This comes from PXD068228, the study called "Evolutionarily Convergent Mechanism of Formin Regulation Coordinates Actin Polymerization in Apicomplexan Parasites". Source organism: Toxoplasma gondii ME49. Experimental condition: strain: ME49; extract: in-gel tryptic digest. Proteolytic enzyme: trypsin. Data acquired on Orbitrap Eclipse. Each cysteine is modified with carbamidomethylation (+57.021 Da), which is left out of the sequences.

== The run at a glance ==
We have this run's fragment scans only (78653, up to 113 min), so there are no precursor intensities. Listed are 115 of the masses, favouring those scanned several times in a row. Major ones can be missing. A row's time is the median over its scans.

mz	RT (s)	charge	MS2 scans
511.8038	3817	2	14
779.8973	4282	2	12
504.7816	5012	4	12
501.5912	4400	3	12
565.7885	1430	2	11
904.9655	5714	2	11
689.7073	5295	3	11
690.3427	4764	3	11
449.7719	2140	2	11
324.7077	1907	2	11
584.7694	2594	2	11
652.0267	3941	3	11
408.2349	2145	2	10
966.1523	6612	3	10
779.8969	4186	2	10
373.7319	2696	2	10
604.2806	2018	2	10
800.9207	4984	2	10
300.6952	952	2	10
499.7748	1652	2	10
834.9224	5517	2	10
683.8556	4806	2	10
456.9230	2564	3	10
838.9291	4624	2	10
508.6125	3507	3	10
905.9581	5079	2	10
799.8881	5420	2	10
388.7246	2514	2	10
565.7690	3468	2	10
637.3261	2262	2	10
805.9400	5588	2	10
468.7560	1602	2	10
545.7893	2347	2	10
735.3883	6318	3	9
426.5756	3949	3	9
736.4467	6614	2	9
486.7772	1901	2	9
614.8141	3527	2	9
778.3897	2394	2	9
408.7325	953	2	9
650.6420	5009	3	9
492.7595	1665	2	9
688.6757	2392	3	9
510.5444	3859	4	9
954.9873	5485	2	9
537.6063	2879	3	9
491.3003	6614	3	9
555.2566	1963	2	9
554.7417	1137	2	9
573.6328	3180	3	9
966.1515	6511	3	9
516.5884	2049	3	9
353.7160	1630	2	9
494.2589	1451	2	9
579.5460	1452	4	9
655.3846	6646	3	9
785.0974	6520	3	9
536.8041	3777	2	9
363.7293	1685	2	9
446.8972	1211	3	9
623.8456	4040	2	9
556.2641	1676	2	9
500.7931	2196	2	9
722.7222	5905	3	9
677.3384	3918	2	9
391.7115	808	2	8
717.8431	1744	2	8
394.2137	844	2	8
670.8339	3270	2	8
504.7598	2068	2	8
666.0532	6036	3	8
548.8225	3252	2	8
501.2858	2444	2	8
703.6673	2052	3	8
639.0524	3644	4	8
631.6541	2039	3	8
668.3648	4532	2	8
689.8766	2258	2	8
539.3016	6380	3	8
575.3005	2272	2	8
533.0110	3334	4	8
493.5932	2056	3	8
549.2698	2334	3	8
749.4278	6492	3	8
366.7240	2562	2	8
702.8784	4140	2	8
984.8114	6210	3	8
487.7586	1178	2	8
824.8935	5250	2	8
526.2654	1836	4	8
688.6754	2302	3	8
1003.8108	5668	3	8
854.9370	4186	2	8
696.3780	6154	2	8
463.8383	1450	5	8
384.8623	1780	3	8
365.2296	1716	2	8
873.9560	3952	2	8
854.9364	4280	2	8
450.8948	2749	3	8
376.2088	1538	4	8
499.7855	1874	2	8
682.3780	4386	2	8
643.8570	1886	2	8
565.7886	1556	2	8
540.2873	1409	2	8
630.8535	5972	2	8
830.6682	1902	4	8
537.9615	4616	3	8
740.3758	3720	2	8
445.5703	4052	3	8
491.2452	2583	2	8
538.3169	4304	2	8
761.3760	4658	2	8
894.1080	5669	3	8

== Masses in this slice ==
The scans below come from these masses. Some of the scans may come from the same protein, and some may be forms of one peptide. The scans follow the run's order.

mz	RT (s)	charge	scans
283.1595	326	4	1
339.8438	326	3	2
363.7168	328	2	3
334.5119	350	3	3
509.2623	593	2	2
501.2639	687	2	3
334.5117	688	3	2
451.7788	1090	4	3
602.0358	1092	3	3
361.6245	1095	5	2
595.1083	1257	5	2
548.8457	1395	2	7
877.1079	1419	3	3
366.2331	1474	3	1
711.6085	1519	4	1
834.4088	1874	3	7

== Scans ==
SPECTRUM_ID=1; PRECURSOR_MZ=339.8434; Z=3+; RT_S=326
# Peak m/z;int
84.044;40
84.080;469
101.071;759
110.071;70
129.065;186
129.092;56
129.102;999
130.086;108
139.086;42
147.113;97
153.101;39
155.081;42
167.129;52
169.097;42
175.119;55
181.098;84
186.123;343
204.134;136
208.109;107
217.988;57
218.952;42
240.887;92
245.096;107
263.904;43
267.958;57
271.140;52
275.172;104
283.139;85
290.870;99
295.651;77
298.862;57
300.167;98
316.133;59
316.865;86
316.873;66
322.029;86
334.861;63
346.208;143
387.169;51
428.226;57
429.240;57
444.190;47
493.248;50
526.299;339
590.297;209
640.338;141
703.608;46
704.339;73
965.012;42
First choice: GAGKNPM[+15.9949]AAGK, 99%
Protein: Uncharacterized protein (TGME49_315610, A0A125YNL3)
Ions assigned: 147.113 y1, 204.134 y2, 275.172 y3, 346.208 y4, 493.248 y5, 590.297 y6, 295.651 y6(2+), 704.339 y7, 129.065 b2, 428.226 b5, 129.102 y1-H2O, 130.086 y1-NH3, 186.123 y2-H2O, 526.299 y6-CH4SO, 640.338 y7-CH4SO, 101.071 a2, 300.167 int GKN, 316.133 int PM[+15.9949]A, 387.169 int PM[+15.9949]AA, 444.190 int PM[+15.9949]AAG, 84.080 Imm-K-NH3

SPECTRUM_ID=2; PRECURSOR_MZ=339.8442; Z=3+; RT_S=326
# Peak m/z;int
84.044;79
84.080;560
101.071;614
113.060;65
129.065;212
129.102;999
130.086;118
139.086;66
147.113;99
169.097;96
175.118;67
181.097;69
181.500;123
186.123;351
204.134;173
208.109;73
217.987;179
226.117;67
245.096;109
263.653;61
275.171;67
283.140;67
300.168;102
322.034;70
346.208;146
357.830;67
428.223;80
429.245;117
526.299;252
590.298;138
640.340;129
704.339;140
Same precursor as scan 1 and at about the same time. The peaks in common include that scan's b2, b5, y1, y2, y3, y4, y6 and y7.
First choice: GAGKNPM[+15.9949]AAGK, 99%
Protein: Uncharacterized protein (TGME49_315610, A0A125YNL3)
Ions assigned: 147.113 y1, 204.134 y2, 275.171 y3, 346.208 y4, 590.298 y6, 704.339 y7, 129.065 b2, 428.223 b5, 129.102 y1-H2O, 130.086 y1-NH3, 186.123 y2-H2O, 429.245 y5-CH4SO, 526.299 y6-CH4SO, 640.340 y7-CH4SO, 101.071 a2, 300.168 int GKN, 84.080 Imm-K-NH3

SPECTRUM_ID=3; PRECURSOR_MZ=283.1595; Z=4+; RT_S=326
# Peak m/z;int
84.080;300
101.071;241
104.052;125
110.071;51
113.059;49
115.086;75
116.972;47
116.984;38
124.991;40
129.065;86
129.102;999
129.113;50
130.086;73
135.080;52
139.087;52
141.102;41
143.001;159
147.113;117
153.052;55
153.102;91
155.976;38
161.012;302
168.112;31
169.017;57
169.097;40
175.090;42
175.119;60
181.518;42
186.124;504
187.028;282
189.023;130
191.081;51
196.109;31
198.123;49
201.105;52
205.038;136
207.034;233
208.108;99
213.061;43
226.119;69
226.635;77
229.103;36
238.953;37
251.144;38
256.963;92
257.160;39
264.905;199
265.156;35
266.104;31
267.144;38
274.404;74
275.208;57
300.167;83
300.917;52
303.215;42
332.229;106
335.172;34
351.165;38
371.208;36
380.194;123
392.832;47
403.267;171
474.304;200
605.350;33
Compared with scan 1, this peptide measures about 112.10 Da heavier. Shared peaks include scan 1's b2 and y1. Shifted by that mass: that scan's y5 to 605.350 (y6 here).
First choice: GAGKNPMAAGKK, 99%
Protein: Uncharacterized protein (TGME49_315610, A0A125YNL3)
Ions assigned: 147.113 y1, 275.208 y2, 332.229 y3, 403.267 y4, 474.304 y5, 605.350 y6, 251.144 y10(4+), 129.065 b2, 129.102 y1-H2O, 130.086 y1-NH3, 101.071 a2, 84.080 Imm-K-NH3, 104.052 Imm-M

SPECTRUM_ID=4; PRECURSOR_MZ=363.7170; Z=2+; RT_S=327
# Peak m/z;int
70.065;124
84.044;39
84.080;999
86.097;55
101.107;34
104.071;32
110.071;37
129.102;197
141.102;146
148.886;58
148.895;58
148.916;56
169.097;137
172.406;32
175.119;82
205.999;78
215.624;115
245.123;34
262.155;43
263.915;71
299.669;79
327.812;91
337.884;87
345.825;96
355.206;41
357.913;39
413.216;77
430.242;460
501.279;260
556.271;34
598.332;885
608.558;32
First choice: KPAPASR, 99%
Protein: Uncharacterized protein (TGME49_315610, A0A125YNL3)
Ions assigned: 175.119 y1, 262.155 y2, 430.242 y4, 215.624 y4(2+), 501.279 y5, 598.332 y6, 299.669 y6(2+), 245.123 y2-NH3, 413.216 y4-NH3, 101.107 a1, 355.206 prec-NH3(2+), 141.102 int PA-CO, 169.097 int PA, 70.065 Imm-P, 84.080 Imm-K-NH3

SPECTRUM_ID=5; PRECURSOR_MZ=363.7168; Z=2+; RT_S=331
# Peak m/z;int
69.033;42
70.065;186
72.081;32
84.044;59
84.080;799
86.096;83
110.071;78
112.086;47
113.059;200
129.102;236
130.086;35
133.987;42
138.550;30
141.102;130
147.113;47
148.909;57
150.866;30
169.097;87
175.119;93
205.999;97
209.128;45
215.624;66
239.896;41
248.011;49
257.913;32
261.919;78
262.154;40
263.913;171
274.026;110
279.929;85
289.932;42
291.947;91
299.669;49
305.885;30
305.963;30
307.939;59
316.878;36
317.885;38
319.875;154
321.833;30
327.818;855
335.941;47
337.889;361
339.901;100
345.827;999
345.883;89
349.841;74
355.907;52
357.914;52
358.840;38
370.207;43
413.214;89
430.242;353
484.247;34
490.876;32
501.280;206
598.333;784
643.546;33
The same precursor as scan 4 and at about the same time. The peaks in common include scan 4's y1, y2, y4, y4(2+), y5, y6 and y6(2+).
First choice: KPAPASR, 95%
Protein: Uncharacterized protein (TGME49_315610, A0A125YNL3)
Ions assigned: 175.119 y1, 262.154 y2, 430.242 y4, 215.624 y4(2+), 501.280 y5, 598.333 y6, 299.669 y6(2+), 413.214 y4-NH3, 484.247 y5-NH3, 209.128 b2-NH3, 70.065 Imm-P, 84.080 Imm-K-NH3, 112.086 Imm-R-NH3

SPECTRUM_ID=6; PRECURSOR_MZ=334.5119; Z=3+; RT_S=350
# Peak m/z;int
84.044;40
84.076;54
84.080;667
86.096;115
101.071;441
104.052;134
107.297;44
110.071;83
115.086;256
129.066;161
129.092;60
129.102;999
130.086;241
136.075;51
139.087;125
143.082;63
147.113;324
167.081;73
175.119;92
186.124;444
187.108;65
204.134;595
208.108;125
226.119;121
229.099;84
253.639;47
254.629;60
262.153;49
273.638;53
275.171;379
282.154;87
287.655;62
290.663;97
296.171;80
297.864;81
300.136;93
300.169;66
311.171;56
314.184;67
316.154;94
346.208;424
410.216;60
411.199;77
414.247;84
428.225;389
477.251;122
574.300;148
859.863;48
Against scan 1, this peptide measures about 15.99 Da lighter. The peaks in common include scan 1's b2, b5, y1, y2, y3 and y4. Moved by the same mass, divided by the ion's charge: scan 1's y5 to 477.251, y6 to 574.300, y6(2+) to 287.655.
First choice: GAGKNPMAAGK, 99%
Protein: Uncharacterized protein (TGME49_315610, A0A125YNL3)
Ions assigned: 147.113 y1, 204.134 y2, 275.171 y3, 346.208 y4, 477.251 y5, 574.300 y6, 287.655 y6(2+), 129.066 b2, 314.184 b4, 428.225 b5, 129.102 y1-H2O, 130.086 y1-NH3, 186.124 y2-H2O, 187.108 y2-NH3, 296.171 b4-H2O, 410.216 b5-H2O, 411.199 b5-NH3, 254.629 b6-NH3(2+), 101.071 a2, 115.086 int AA-CO, 143.082 int AA, 229.099 int PM, 300.136 int PMA, 300.169 int GKN, 84.080 Imm-K-NH3, 104.052 Imm-M

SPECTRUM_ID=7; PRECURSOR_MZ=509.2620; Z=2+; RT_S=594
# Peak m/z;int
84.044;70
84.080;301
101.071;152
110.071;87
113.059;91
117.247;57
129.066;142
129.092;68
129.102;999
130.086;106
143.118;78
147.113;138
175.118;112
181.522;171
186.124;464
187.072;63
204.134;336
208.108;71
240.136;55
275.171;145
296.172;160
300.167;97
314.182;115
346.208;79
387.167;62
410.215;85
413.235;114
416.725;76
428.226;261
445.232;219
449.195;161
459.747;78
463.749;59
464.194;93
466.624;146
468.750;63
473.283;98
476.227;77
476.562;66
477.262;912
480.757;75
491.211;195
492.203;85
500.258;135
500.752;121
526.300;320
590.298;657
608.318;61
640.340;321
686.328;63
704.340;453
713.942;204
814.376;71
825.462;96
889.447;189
Same neutral mass as scan 1, at another charge, but 4 min later. Recurring here: scan 1's b2, b5, y1, y2, y3, y4, y6 and y7.
First choice: GAGKNPM[+15.9949]AAGK, 99%
Protein: Uncharacterized protein (TGME49_315610, A0A125YNL3)
Ions assigned: 147.113 y1, 204.134 y2, 275.171 y3, 346.208 y4, 590.298 y6, 704.340 y7, 416.725 y8(2+), 445.232 y9(2+), 129.066 b2, 314.182 b4, 428.226 b5, 129.102 y1-H2O, 130.086 y1-NH3, 186.124 y2-H2O, 526.300 y6-CH4SO, 640.340 y7-CH4SO, 825.462 y9-CH4SO, 413.235 y9-CH4SO(2+), 296.172 b4-H2O, 410.215 b5-H2O, 608.318 b7-CH4SO, 101.071 a2, 477.262 prec-CH4SO(2+), 500.258 prec-H2O(2+), 500.752 prec-NH3(2+), 300.167 int GKN, 387.167 int PM[+15.9949]AA, 84.080 Imm-K-NH3

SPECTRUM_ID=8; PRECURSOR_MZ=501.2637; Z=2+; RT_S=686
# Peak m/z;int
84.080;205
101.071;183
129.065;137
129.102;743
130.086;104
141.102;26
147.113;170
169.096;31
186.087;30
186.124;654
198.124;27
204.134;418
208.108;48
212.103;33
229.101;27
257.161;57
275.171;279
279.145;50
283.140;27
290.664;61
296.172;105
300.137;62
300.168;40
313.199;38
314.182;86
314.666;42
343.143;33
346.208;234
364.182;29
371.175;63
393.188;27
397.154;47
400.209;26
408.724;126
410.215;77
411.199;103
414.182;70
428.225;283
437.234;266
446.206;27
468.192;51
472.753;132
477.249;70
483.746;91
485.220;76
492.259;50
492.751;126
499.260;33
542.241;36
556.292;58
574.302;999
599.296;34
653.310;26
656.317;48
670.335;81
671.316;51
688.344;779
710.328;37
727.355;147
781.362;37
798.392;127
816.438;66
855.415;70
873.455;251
Same neutral mass as scan 6, at another charge, but 6 min later. The peaks in common include that scan's b4, b5, y1, y2, y3, y4, y5 and y6.
First choice: GAGKNPMAAGK, 99%
Protein: Uncharacterized protein (TGME49_315610, A0A125YNL3)
Ions assigned: 147.113 y1, 204.134 y2, 275.171 y3, 346.208 y4, 477.249 y5, 574.302 y6, 688.344 y7, 816.438 y8, 408.724 y8(2+), 873.455 y9, 437.234 y9(2+), 472.753 y10(2+), 129.065 b2, 186.087 b3, 314.182 b4, 428.225 b5, 656.317 b7, 727.355 b8, 364.182 b8(2+), 798.392 b9, 855.415 b10, 129.102 y1-H2O, 130.086 y1-NH3, 186.124 y2-H2O, 257.161 y3-H2O, 671.316 y7-NH3, 400.209 y8-NH3(2+), 296.172 b4-H2O, 410.215 b5-H2O, 411.199 b5-NH3, 710.328 b8-NH3, 781.362 b9-NH3, 101.071 a2, 492.259 prec-H2O(2+), 492.751 prec-NH3(2+), 212.103 int NP, 229.101 int PM, 300.137 int PMA, 300.168 int GKN, 343.143 int NPM, 371.175 int PMAA, 414.182 int NPMA, 84.080 Imm-K-NH3

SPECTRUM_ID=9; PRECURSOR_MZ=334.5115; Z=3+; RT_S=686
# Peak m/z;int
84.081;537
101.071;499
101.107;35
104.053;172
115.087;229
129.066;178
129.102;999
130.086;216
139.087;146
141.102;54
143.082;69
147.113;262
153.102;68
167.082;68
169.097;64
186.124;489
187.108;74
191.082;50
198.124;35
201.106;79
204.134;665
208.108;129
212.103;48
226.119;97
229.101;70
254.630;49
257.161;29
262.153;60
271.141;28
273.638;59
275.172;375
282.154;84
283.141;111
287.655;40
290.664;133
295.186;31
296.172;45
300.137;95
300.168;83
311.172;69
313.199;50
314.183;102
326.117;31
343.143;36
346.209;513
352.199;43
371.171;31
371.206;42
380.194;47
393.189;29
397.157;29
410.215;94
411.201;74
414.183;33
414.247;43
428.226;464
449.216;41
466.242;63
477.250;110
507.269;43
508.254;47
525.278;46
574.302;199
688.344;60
Same neutral mass as scan 8, at another charge and at about the same time. The peaks in common include scan 8's b5, y1, y2, y3, y4, y5, y6 and y7.
First choice: GAGKNPMAAGK, 99%
Protein: Uncharacterized protein (TGME49_315610, A0A125YNL3)
Ions assigned: 147.113 y1, 204.134 y2, 275.172 y3, 346.209 y4, 477.250 y5, 574.302 y6, 287.655 y6(2+), 688.344 y7, 129.066 b2, 314.183 b4, 428.226 b5, 525.278 b6, 129.102 y1-H2O, 130.086 y1-NH3, 186.124 y2-H2O, 187.108 y2-NH3, 257.161 y3-H2O, 296.172 b4-H2O, 410.215 b5-H2O, 411.201 b5-NH3, 507.269 b6-H2O, 508.254 b6-NH3, 254.630 b6-NH3(2+), 101.071 a2, 115.087 int AA-CO, 143.082 int AA, 201.106 int PM-CO, 212.103 int NP, 229.101 int PM, 300.137 int PMA, 300.168 int GKN, 343.143 int NPM, 371.206 int AGKN, 414.183 int NPMA, 84.081 Imm-K-NH3, 101.107 Imm-K, 104.053 Imm-M

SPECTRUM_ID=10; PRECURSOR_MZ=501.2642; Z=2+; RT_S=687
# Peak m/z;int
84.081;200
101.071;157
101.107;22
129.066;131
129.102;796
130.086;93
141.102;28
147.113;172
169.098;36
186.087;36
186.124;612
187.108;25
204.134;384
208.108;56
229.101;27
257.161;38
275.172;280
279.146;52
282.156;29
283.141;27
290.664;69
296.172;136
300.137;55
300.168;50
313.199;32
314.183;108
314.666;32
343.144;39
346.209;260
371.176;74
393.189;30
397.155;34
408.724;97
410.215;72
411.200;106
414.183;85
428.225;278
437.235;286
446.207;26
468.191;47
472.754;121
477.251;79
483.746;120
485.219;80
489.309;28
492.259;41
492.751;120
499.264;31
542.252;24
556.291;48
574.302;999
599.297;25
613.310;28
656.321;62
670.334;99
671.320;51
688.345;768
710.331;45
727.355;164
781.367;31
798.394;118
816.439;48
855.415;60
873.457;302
The same neutral mass as scan 6, at another charge, but 6 min later. The peaks in common include scan 6's b4, b5, y1, y2, y3, y4, y5 and y6.
First choice: GAGKNPMAAGK, 99%
Protein: Uncharacterized protein (TGME49_315610, A0A125YNL3)
Ions assigned: 147.113 y1, 204.134 y2, 275.172 y3, 346.209 y4, 477.251 y5, 574.302 y6, 688.345 y7, 816.439 y8, 408.724 y8(2+), 873.457 y9, 437.235 y9(2+), 472.754 y10(2+), 129.066 b2, 186.087 b3, 314.183 b4, 428.225 b5, 656.321 b7, 727.355 b8, 798.394 b9, 855.415 b10, 129.102 y1-H2O, 130.086 y1-NH3, 186.124 y2-H2O, 187.108 y2-NH3, 257.161 y3-H2O, 671.320 y7-NH3, 296.172 b4-H2O, 410.215 b5-H2O, 411.200 b5-NH3, 710.331 b8-NH3, 781.367 b9-NH3, 101.071 a2, 492.259 prec-H2O(2+), 492.751 prec-NH3(2+), 229.101 int PM, 300.137 int PMA, 300.168 int GKN, 343.144 int NPM, 371.176 int PMAA, 414.183 int NPMA, 84.081 Imm-K-NH3, 101.107 Imm-K

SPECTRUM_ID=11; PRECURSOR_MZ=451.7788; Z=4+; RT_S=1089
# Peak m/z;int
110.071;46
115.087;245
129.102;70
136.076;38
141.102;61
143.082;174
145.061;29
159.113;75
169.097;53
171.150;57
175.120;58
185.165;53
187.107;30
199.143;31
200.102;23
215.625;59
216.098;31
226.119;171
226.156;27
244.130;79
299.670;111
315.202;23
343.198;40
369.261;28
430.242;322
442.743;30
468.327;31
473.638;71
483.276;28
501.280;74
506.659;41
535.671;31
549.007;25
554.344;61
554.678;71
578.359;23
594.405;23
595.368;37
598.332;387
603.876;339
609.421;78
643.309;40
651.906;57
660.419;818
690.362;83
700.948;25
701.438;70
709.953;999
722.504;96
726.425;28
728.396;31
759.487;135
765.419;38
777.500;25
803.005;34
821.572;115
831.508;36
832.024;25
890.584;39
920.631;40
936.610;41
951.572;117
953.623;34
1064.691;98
Compared with scan 4, this peptide measures about 1077.67 Da heavier. Shared peaks include that scan's y1, y4, y4(2+), y5, y6 and y6(2+).
First choice: AAGSVVLVRPKKPAPASR, 99%
Protein: Uncharacterized protein (TGME49_315610, A0A125YNL3)
Ions assigned: 175.120 y1, 430.242 y4, 215.625 y4(2+), 501.280 y5, 598.332 y6, 299.670 y6(2+), 726.425 y7, 951.572 y9, 554.344 y10(2+), 660.419 y12(2+), 709.953 y13(2+), 473.638 y13(3+), 759.487 y14(2+), 506.659 y14(3+), 803.005 y15(2+), 535.671 y15(3+), 831.508 y16(2+), 554.678 y16(3+), 578.359 y17(3+), 143.082 b2, 200.102 b3, 651.906 y12-NH3(2+), 700.948 y13-H2O(2+), 701.438 y13-NH3(2+), 595.368 b12-NH3(2+), 115.087 a2, 141.102 int PA-CO, 145.061 int GS, 159.113 int SV-CO, 169.097 int PA, 171.150 int VV-CO, 187.107 int SV, 199.143 int VV, 216.098 int AGS, 226.119 int GSV-H2O, 226.156 int PK, 244.130 int GSV, 343.198 int GSVV, 369.261 int LVR, 468.327 int VLVR

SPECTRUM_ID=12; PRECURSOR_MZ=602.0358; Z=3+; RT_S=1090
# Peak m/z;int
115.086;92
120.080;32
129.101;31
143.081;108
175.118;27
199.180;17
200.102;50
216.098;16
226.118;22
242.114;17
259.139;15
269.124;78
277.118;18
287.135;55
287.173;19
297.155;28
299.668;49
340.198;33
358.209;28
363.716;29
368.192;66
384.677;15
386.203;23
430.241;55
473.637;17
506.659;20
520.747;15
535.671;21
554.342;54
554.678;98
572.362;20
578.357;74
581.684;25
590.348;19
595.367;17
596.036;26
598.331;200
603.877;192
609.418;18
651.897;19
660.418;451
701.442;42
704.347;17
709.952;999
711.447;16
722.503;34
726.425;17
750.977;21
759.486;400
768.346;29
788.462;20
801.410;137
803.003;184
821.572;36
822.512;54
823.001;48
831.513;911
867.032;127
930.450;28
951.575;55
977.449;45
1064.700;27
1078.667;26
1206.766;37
The same neutral mass as scan 11, at another charge and at about the same time. Recurring here: scan 11's y12(2+), y13(2+), y14(2+), y15(2+), y15(3+), y16(2+), y16(3+) and y17(3+).
First choice: AAGSVVLVRPKKPAPASR, 99%
Protein: Uncharacterized protein (TGME49_315610, A0A125YNL3)
Ions assigned: 175.118 y1, 430.241 y4, 598.331 y6, 299.668 y6(2+), 726.425 y7, 363.716 y7(2+), 951.575 y9, 554.342 y10(2+), 660.418 y12(2+), 709.952 y13(2+), 759.486 y14(2+), 803.003 y15(2+), 535.671 y15(3+), 831.513 y16(2+), 554.678 y16(3+), 867.032 y17(2+), 578.357 y17(3+), 143.081 b2, 200.102 b3, 287.135 b4, 386.203 b5, 1078.667 b11, 1206.766 b12, 651.897 y12-NH3(2+), 701.442 y13-NH3(2+), 750.977 y14-NH3(2+), 822.512 y16-H2O(2+), 823.001 y16-NH3(2+), 269.124 b4-H2O, 368.192 b5-H2O, 115.086 a2, 259.139 a4, 358.209 a5, 596.036 prec-H2O(3+), 216.098 int AGS

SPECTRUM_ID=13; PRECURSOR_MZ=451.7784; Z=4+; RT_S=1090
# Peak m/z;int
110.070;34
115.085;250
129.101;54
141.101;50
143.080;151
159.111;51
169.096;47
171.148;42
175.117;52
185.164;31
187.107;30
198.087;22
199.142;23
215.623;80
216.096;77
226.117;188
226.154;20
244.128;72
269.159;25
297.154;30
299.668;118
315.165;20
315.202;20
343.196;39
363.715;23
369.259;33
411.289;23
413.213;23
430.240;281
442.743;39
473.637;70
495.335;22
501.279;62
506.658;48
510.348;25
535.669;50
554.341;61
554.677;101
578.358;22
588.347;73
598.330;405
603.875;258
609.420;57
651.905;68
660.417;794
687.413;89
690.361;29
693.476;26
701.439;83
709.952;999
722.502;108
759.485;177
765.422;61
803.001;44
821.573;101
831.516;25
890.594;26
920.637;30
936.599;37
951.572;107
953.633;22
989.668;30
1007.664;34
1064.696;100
The same neutral mass as scan 12, at another charge and at about the same time. The peaks in common include that scan's y12(2+), y13(2+), y14(2+), y15(2+), y15(3+), y16(2+), y16(3+) and y17(3+).
First choice: AAGSVVLVRPKKPAPASR, 99%
Protein: Uncharacterized protein (TGME49_315610, A0A125YNL3)
Ions assigned: 175.117 y1, 430.240 y4, 215.623 y4(2+), 501.279 y5, 598.330 y6, 299.668 y6(2+), 363.715 y7(2+), 951.572 y9, 554.341 y10(2+), 603.875 y11(2+), 660.417 y12(2+), 709.952 y13(2+), 473.637 y13(3+), 759.485 y14(2+), 506.658 y14(3+), 803.001 y15(2+), 535.669 y15(3+), 831.516 y16(2+), 554.677 y16(3+), 578.358 y17(3+), 143.080 b2, 413.213 y4-NH3, 651.905 y12-NH3(2+), 701.439 y13-NH3(2+), 115.085 a2, 141.101 int PA-CO, 159.111 int SV-CO, 169.096 int PA, 171.148 int VV-CO, 187.107 int SV, 198.087 int AGS-H2O, 199.142 int VV, 216.096 int AGS, 226.117 int GSV-H2O, 226.154 int PK, 244.128 int GSV, 315.165 int AGSV, 343.196 int GSVV, 369.259 int LVR, 510.348 int RPKK

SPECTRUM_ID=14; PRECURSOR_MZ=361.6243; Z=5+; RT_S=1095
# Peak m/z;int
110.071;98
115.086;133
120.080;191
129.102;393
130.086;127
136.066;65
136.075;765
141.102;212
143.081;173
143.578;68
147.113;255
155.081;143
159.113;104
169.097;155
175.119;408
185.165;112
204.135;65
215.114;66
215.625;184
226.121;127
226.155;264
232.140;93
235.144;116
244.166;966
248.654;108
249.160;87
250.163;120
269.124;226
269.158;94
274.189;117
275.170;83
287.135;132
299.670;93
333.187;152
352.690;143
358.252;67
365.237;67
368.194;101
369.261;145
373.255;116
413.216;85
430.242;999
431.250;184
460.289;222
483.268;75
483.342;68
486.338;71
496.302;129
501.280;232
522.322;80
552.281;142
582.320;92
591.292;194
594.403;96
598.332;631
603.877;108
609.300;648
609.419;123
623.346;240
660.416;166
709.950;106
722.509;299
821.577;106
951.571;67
Same neutral mass as scan 12, in a different charge state and at about the same time. Recurring here: that scan's b4, y1, y4, y6, y6(2+), y9, y12(2+) and y13(2+).
First choice: AAGSVVLVRPKKPAPASR, 99%
Protein: Uncharacterized protein (TGME49_315610, A0A125YNL3)
Ions assigned: 175.119 y1, 333.187 y3, 430.242 y4, 215.625 y4(2+), 501.280 y5, 598.332 y6, 299.670 y6(2+), 951.571 y9, 660.416 y12(2+), 709.950 y13(2+), 143.081 b2, 287.135 b4, 603.877 b12(2+), 413.216 y4-NH3, 483.268 y5-H2O, 269.124 b4-H2O, 368.194 b5-H2O, 115.086 a2, 369.261 int LVR

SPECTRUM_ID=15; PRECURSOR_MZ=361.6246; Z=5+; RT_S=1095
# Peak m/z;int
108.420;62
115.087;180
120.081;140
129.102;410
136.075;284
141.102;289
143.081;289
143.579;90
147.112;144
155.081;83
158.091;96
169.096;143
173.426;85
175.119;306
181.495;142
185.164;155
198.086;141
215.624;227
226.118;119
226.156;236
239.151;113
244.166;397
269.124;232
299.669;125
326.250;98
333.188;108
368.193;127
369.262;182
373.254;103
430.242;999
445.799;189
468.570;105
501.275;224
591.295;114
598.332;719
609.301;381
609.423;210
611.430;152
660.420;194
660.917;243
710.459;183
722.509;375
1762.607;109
Same neutral mass as scan 11, at another charge and at about the same time. Recurring here: that scan's b2, y1, y4, y4(2+), y5, y6, y6(2+) and y12(2+).
First choice: AAGSVVLVRPKKPAPASR, 90%
Protein: Uncharacterized protein (TGME49_315610, A0A125YNL3)
Ions assigned: 175.119 y1, 333.188 y3, 430.242 y4, 215.624 y4(2+), 501.275 y5, 598.332 y6, 299.669 y6(2+), 660.420 y12(2+), 143.081 b2, 158.091 y1-NH3, 269.124 b4-H2O, 368.193 b5-H2O, 115.087 a2, 141.102 int PA-CO, 169.096 int PA, 226.156 int PK, 369.262 int LVR, 660.917 y12(2+) iso1

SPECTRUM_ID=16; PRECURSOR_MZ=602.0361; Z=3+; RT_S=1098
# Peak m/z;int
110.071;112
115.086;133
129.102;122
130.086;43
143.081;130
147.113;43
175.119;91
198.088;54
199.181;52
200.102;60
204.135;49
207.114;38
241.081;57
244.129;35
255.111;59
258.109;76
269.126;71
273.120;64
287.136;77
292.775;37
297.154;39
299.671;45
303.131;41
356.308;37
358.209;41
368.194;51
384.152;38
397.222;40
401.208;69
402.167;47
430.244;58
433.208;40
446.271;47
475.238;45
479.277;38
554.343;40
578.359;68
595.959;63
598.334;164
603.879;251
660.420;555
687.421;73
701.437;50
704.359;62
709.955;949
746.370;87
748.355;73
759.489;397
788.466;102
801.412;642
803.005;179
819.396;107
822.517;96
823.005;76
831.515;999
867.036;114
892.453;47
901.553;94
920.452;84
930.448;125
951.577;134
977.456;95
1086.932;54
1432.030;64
The same neutral mass as scan 15, at another charge and at about the same time. The peaks in common include that scan's b2, y1, y4, y6, y6(2+) and y12(2+).
First choice: AAGSVVLVRPKKPAPASR, 99%
Protein: Uncharacterized protein (TGME49_315610, A0A125YNL3)
Ions assigned: 175.119 y1, 430.244 y4, 598.334 y6, 299.671 y6(2+), 951.577 y9, 554.343 y10(2+), 660.420 y12(2+), 709.955 y13(2+), 759.489 y14(2+), 803.005 y15(2+), 831.515 y16(2+), 867.036 y17(2+), 578.359 y17(3+), 143.081 b2, 200.102 b3, 287.136 b4, 207.114 y4-NH3(2+), 701.437 y13-NH3(2+), 822.517 y16-H2O(2+), 823.005 y16-NH3(2+), 269.126 b4-H2O, 368.194 b5-H2O, 115.086 a2, 244.129 int GSV

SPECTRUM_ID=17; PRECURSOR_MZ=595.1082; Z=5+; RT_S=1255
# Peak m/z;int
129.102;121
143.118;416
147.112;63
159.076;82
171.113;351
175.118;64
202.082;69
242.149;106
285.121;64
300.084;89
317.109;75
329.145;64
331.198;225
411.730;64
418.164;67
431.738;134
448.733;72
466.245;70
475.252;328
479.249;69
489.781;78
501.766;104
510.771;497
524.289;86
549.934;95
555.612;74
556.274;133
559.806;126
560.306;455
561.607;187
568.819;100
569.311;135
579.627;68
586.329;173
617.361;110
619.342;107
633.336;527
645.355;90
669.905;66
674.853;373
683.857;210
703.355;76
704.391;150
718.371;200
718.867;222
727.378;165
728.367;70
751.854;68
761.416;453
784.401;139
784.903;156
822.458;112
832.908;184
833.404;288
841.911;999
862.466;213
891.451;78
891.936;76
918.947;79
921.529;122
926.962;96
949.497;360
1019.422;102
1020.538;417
First choice: KVSRDVHVGSAETSNDVAVASTGSGTKPSK, 99%
Protein: Uncharacterized protein (TGME49_315610, A0A125YNL3)
Ions assigned: 147.112 y1, 331.198 y3, 617.361 y6, 704.391 y7, 761.416 y8, 862.466 y9, 431.738 y9(2+), 949.497 y10, 475.252 y10(2+), 1020.538 y11, 510.771 y11(2+), 560.306 y12(2+), 645.355 y14(2+), 586.329 b5, 822.458 b7, 411.730 b7(2+), 921.529 b8, 489.781 b9(2+), 568.819 b11(2+), 633.336 b12(2+), 683.857 b13(2+), 727.378 b14(2+), 784.401 b15(2+), 841.911 b16(2+), 561.607 b16(3+), 891.451 b17(2+), 926.962 b18(2+), 129.102 y1-H2O, 466.245 y10-H2O(2+), 501.766 y11-H2O(2+), 569.311 b5-NH3, 524.289 b10-H2O(2+), 559.806 b11-H2O(2+), 674.853 b13-H2O(2+), 718.371 b14-H2O(2+), 718.867 b14-NH3(2+), 832.908 b16-H2O(2+), 833.404 b16-NH3(2+), 143.118 int VA-CO, 159.076 int SA, 171.113 int VA, 202.082 int SN, 242.149 int AVA, 317.109 int SND, 329.145 int NDV, 784.903 b15(2+) iso1

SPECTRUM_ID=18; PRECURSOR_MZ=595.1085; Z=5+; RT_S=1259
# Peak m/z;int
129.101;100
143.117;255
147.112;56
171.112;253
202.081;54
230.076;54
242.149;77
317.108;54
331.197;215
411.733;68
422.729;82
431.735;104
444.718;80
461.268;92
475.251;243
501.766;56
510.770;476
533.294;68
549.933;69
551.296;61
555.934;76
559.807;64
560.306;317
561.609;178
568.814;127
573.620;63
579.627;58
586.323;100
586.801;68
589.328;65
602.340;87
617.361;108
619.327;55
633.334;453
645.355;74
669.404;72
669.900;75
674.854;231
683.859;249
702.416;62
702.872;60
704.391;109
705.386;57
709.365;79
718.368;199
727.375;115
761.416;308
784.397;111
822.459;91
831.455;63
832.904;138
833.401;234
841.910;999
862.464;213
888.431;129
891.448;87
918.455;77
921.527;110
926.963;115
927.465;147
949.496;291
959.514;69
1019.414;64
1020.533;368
The same precursor as scan 17 and at about the same time. Recurring here: that scan's y9, y9(2+), y10, y10(2+), y11, y11(2+), y12(2+) and y14(2+).
First choice: KVSRDVHVGSAETSNDVAVASTGSGTKPSK, 99%
Protein: Uncharacterized protein (TGME49_315610, A0A125YNL3)
Ions assigned: 147.112 y1, 331.197 y3, 617.361 y6, 704.391 y7, 761.416 y8, 862.464 y9, 431.735 y9(2+), 949.496 y10, 475.251 y10(2+), 1020.533 y11, 510.770 y11(2+), 560.306 y12(2+), 645.355 y14(2+), 702.872 y15(2+), 918.455 y19(2+), 822.459 b7, 411.733 b7(2+), 921.527 b8, 461.268 b8(2+), 533.294 b10(2+), 568.814 b11(2+), 633.334 b12(2+), 683.859 b13(2+), 727.375 b14(2+), 784.397 b15(2+), 841.910 b16(2+), 561.609 b16(3+), 891.448 b17(2+), 926.963 b18(2+), 129.101 y1-H2O, 422.729 y9-H2O(2+), 501.766 y11-H2O(2+), 551.296 y12-H2O(2+), 559.807 b11-H2O(2+), 674.854 b13-H2O(2+), 718.368 b14-H2O(2+), 832.904 b16-H2O(2+), 833.401 b16-NH3(2+), 143.117 int VA-CO, 171.112 int VA, 202.081 int SN, 230.076 int ND, 242.149 int AVA, 317.108 int SND, 927.465 b18(2+) iso1

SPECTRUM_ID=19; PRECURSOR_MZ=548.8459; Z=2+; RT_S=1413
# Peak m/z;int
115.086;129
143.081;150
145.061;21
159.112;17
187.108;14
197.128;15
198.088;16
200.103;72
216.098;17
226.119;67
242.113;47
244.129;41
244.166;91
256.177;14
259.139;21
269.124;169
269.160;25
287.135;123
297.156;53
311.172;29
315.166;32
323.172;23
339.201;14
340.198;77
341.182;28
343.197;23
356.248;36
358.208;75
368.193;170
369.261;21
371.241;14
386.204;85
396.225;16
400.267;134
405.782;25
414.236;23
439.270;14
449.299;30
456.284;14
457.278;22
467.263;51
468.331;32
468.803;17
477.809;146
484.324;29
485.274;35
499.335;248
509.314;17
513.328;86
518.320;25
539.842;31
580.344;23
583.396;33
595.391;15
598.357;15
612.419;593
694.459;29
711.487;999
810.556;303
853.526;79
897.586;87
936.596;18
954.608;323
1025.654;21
Compared with scan 13, this peptide measures about 707.41 Da lighter. Shared peaks include scan 13's b2. Moved by the same mass, divided by the ion's charge: scan 13's y9 to 244.166 (y2 here), y13(2+) to 356.248 (y6(2+) here), y14(2+) to 405.782 (y7(2+) here), y15(2+) to 449.299 (y8(2+) here), y16(2+) to 477.809 (y9(2+) here).
First choice: AAGSVVLVRPK, 99%
Protein: Uncharacterized protein (TGME49_315610, A0A125YNL3)
Ions assigned: 244.166 y2, 400.267 y3, 499.335 y4, 612.419 y5, 711.487 y6, 356.248 y6(2+), 810.556 y7, 405.782 y7(2+), 897.586 y8, 449.299 y8(2+), 954.608 y9, 477.809 y9(2+), 1025.654 y10, 513.328 y10(2+), 143.081 b2, 200.103 b3, 287.135 b4, 386.204 b5, 485.274 b6, 598.357 b7, 853.526 b9, 595.391 y5-NH3, 694.459 y6-NH3, 936.596 y9-H2O, 468.803 y9-H2O(2+), 269.124 b4-H2O, 368.193 b5-H2O, 467.263 b6-H2O, 580.344 b7-H2O, 115.086 a2, 259.139 a4, 358.208 a5, 457.278 a6, 539.842 prec-H2O(2+), 145.061 int GS, 159.112 int SV-CO, 187.108 int SV, 198.088 int AGS-H2O, 216.098 int AGS, 226.119 int GSV-H2O, 244.129 int GSV, 256.177 int VR, 315.166 int AGSV, 343.197 int GSVV, 369.261 int LVR, 468.331 int VLVR

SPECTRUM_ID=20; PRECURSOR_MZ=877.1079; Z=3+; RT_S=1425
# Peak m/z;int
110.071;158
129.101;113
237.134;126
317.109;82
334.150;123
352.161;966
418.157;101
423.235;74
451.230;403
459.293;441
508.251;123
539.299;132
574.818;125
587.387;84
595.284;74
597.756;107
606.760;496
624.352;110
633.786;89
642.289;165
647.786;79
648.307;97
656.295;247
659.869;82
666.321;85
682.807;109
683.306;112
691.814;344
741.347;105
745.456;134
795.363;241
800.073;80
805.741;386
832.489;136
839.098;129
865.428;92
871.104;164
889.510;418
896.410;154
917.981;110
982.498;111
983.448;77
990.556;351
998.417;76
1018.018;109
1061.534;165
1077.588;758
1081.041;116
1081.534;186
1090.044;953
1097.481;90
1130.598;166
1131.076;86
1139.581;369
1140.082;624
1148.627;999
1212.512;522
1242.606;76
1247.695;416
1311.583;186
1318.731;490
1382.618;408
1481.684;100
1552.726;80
First choice: DVHVGSAETSNDVAVASTGSGTKPSKK, 99%
Protein: Uncharacterized protein (TGME49_315610, A0A125YNL3)
Ions assigned: 459.293 y4, 587.387 y5, 745.456 y7, 832.489 y8, 889.510 y9, 990.556 y10, 1077.588 y11, 539.299 y11(2+), 1148.627 y12, 574.818 y12(2+), 1247.695 y13, 624.352 y13(2+), 1318.731 y14, 659.869 y14(2+), 917.981 y19(2+), 982.498 y20(2+), 1018.018 y21(2+), 1061.534 y22(2+), 1090.044 y23(2+), 1139.581 y24(2+), 805.741 y25(3+), 352.161 b3, 451.230 b4, 508.251 b5, 595.284 b6, 666.321 b7, 795.363 b8, 896.410 b9, 983.448 b10, 1097.481 b11, 1212.512 b12, 606.760 b12(2+), 1311.583 b13, 656.295 b13(2+), 1382.618 b14, 691.814 b14(2+), 1481.684 b15, 741.347 b15(2+), 1552.726 b16, 129.101 y1-H2O, 1081.041 y23-H2O(2+), 1081.534 y23-NH3(2+), 1131.076 y24-NH3(2+), 334.150 b3-H2O, 648.307 b7-H2O, 597.756 b12-H2O(2+), 647.786 b13-NH3(2+), 682.807 b14-H2O(2+), 683.306 b14-NH3(2+), 423.235 a4, 871.104 prec-H2O(3+), 237.134 int VH, 317.109 int SND, 418.157 int TSND, 110.071 Imm-H, 1140.082 y24(2+) iso1

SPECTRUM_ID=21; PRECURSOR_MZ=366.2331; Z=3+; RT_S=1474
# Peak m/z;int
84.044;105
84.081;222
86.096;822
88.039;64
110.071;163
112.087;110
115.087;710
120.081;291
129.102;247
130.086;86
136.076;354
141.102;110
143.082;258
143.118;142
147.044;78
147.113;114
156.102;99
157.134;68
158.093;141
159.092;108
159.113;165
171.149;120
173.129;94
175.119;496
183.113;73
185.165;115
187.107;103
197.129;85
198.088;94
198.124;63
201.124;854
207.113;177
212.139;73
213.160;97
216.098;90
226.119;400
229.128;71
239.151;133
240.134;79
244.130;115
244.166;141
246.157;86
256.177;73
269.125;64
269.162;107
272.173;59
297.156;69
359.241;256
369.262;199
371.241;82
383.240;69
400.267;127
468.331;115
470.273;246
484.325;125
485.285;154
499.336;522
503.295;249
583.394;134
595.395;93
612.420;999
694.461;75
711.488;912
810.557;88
Same neutral mass as scan 19, at another charge. Shared peaks include scan 19's b2, y2, y3, y4, y5, y6 and y7.
First choice: AAGSVVLVRPK, 99%
Protein: Uncharacterized protein (TGME49_315610, A0A125YNL3)
Ions assigned: 147.113 y1, 244.166 y2, 400.267 y3, 499.336 y4, 612.420 y5, 711.488 y6, 810.557 y7, 143.082 b2, 129.102 y1-H2O, 130.086 y1-NH3, 383.240 y3-NH3, 595.395 y5-NH3, 694.461 y6-NH3, 269.125 b4-H2O, 115.087 a2, 198.088 int AGS-H2O, 216.098 int AGS, 226.119 int GSV-H2O, 244.130 int GSV, 369.262 int LVR, 468.331 int VLVR, 84.081 Imm-K-NH3, 86.096 Imm-L/I, 112.087 Imm-R-NH3

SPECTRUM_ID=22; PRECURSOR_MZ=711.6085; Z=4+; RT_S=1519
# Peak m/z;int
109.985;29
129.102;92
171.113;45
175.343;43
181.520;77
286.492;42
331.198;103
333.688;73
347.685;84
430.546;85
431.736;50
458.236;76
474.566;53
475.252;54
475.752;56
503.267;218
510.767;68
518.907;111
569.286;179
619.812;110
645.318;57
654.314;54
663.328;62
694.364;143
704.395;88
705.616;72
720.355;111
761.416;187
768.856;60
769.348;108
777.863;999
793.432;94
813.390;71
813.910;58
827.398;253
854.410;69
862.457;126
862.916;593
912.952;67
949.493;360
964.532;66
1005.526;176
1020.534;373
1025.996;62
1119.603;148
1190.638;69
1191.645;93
Compared with scan 17, this peptide measures about 128.10 Da lighter. Shared peaks include scan 17's y7, y8, y9, y9(2+), y10, y10(2+), y11 and y11(2+). Shifted by that mass, divided by the ion's charge: scan 17's b5 to 458.236 (b4 here), b7 to 694.364 (b6 here), b7(2+) to 347.685 (b6(2+) here), b8 to 793.432 (b7 here), b12(2+) to 569.286 (b11(2+) here).
First choice: VSRDVHVGSAETSNDVAVASTGSGTKPSK, 99%
Protein: Uncharacterized protein (TGME49_315610, A0A125YNL3)
Ions assigned: 331.198 y3, 704.395 y7, 761.416 y8, 862.457 y9, 431.736 y9(2+), 949.493 y10, 475.252 y10(2+), 1020.534 y11, 510.767 y11(2+), 1119.603 y12, 1190.638 y13, 1025.996 y22(2+), 458.236 b4, 694.364 b6, 347.685 b6(2+), 793.432 b7, 569.286 b11(2+), 619.812 b12(2+), 663.328 b13(2+), 720.355 b14(2+), 777.863 b15(2+), 518.907 b15(3+), 827.398 b16(2+), 862.916 b17(2+), 129.102 y1-H2O, 768.856 b15-H2O(2+), 769.348 b15-NH3(2+), 854.410 b17-NH3(2+), 171.113 int VA, 475.752 y10(2+) iso1, 1191.645 y13 iso1

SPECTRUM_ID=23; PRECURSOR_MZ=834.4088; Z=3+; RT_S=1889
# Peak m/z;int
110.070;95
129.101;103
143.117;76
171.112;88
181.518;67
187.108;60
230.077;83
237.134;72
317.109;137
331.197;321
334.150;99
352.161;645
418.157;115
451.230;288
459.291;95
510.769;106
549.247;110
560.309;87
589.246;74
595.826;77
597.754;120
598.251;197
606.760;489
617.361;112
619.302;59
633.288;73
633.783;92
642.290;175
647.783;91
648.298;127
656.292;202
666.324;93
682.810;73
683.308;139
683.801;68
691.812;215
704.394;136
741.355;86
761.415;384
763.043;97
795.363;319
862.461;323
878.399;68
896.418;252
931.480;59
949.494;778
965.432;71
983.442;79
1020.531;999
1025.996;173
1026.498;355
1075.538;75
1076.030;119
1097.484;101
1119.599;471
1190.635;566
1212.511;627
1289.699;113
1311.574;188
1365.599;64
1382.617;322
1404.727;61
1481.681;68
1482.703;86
Relative to scan 20, this peptide measures about 128.10 Da lighter. Shared peaks include scan 20's b11, b12, b12(2+), b13, b13(2+), b14, b14(2+) and b15. Shifted by that mass: that scan's y4 to 331.197 (y3 here), y5 to 459.291 (y4 here), y7 to 617.361 (y6 here), y8 to 704.394 (y7 here), y9 to 761.415 (y8 here).
First choice: DVHVGSAETSNDVAVASTGSGTKPSK, 99%
Protein: Uncharacterized protein (TGME49_315610, A0A125YNL3)
Ions assigned: 331.197 y3, 459.291 y4, 617.361 y6, 704.394 y7, 761.415 y8, 862.461 y9, 949.494 y10, 1020.531 y11, 510.769 y11(2+), 1119.599 y12, 1190.635 y13, 595.826 y13(2+), 1289.699 y14, 1404.727 y15, 1025.996 y22(2+), 1075.538 y23(2+), 763.043 y24(3+), 352.161 b3, 451.230 b4, 666.324 b7, 795.363 b8, 896.418 b9, 983.442 b10, 1097.484 b11, 549.247 b11(2+), 1212.511 b12, 606.760 b12(2+), 1311.574 b13, 656.292 b13(2+), 1382.617 b14, 691.812 b14(2+), 1481.681 b15, 129.101 y1-H2O, 931.480 y10-H2O, 334.150 b3-H2O, 878.399 b9-H2O, 965.432 b10-H2O, 597.754 b12-H2O(2+), 598.251 b12-NH3(2+), 647.783 b13-NH3(2+), 1365.599 b14-NH3, 682.810 b14-H2O(2+), 187.108 a2, 143.117 int VA-CO, 171.112 int VA, 230.077 int ND, 237.134 int VH, 317.109 int SND, 418.157 int TSND, 110.070 Imm-H, 1026.498 y22(2+) iso1

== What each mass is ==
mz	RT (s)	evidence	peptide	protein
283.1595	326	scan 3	GAGKNPMAAGKK	Uncharacterized protein (A0A125YNL3)
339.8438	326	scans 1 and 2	GAGKNPM[+15.9949]AAGK	Uncharacterized protein (A0A125YNL3)
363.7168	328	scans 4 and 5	KPAPASR	Uncharacterized protein (A0A125YNL3)
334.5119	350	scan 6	GAGKNPMAAGK	Uncharacterized protein (A0A125YNL3)
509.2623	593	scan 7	GAGKNPM[+15.9949]AAGK	Uncharacterized protein (A0A125YNL3)
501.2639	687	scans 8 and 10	GAGKNPMAAGK	Uncharacterized protein (A0A125YNL3)
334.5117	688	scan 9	GAGKNPMAAGK	Uncharacterized protein (A0A125YNL3)
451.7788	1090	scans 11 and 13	AAGSVVLVRPKKPAPASR	Uncharacterized protein (A0A125YNL3)
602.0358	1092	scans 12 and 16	AAGSVVLVRPKKPAPASR	Uncharacterized protein (A0A125YNL3)
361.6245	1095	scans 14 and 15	AAGSVVLVRPKKPAPASR	Uncharacterized protein (A0A125YNL3)
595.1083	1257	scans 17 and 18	KVSRDVHVGSAETSNDVAVASTGSGTKPSK	Uncharacterized protein (A0A125YNL3)
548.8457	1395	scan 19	AAGSVVLVRPK	Uncharacterized protein (A0A125YNL3)
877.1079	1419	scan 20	DVHVGSAETSNDVAVASTGSGTKPSKK	Uncharacterized protein (A0A125YNL3)
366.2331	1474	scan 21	AAGSVVLVRPK	Uncharacterized protein (A0A125YNL3)
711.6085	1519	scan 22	VSRDVHVGSAETSNDVAVASTGSGTKPSK	Uncharacterized protein (A0A125YNL3)
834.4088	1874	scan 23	DVHVGSAETSNDVAVASTGSGTKPSK	Uncharacterized protein (A0A125YNL3)

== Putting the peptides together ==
- Scans 1, 2, 3, 4, 5, 6, 7, 8, 9, 10, 11, 12, 13, 14, 15, 16, 17, 18, 19, 20, 21, 22 and 23: 9 peptides of Uncharacterized protein (TGME49_315610, A0A125YNL3). These scans cover residues 33-50 and 70-111 of its 158 residues.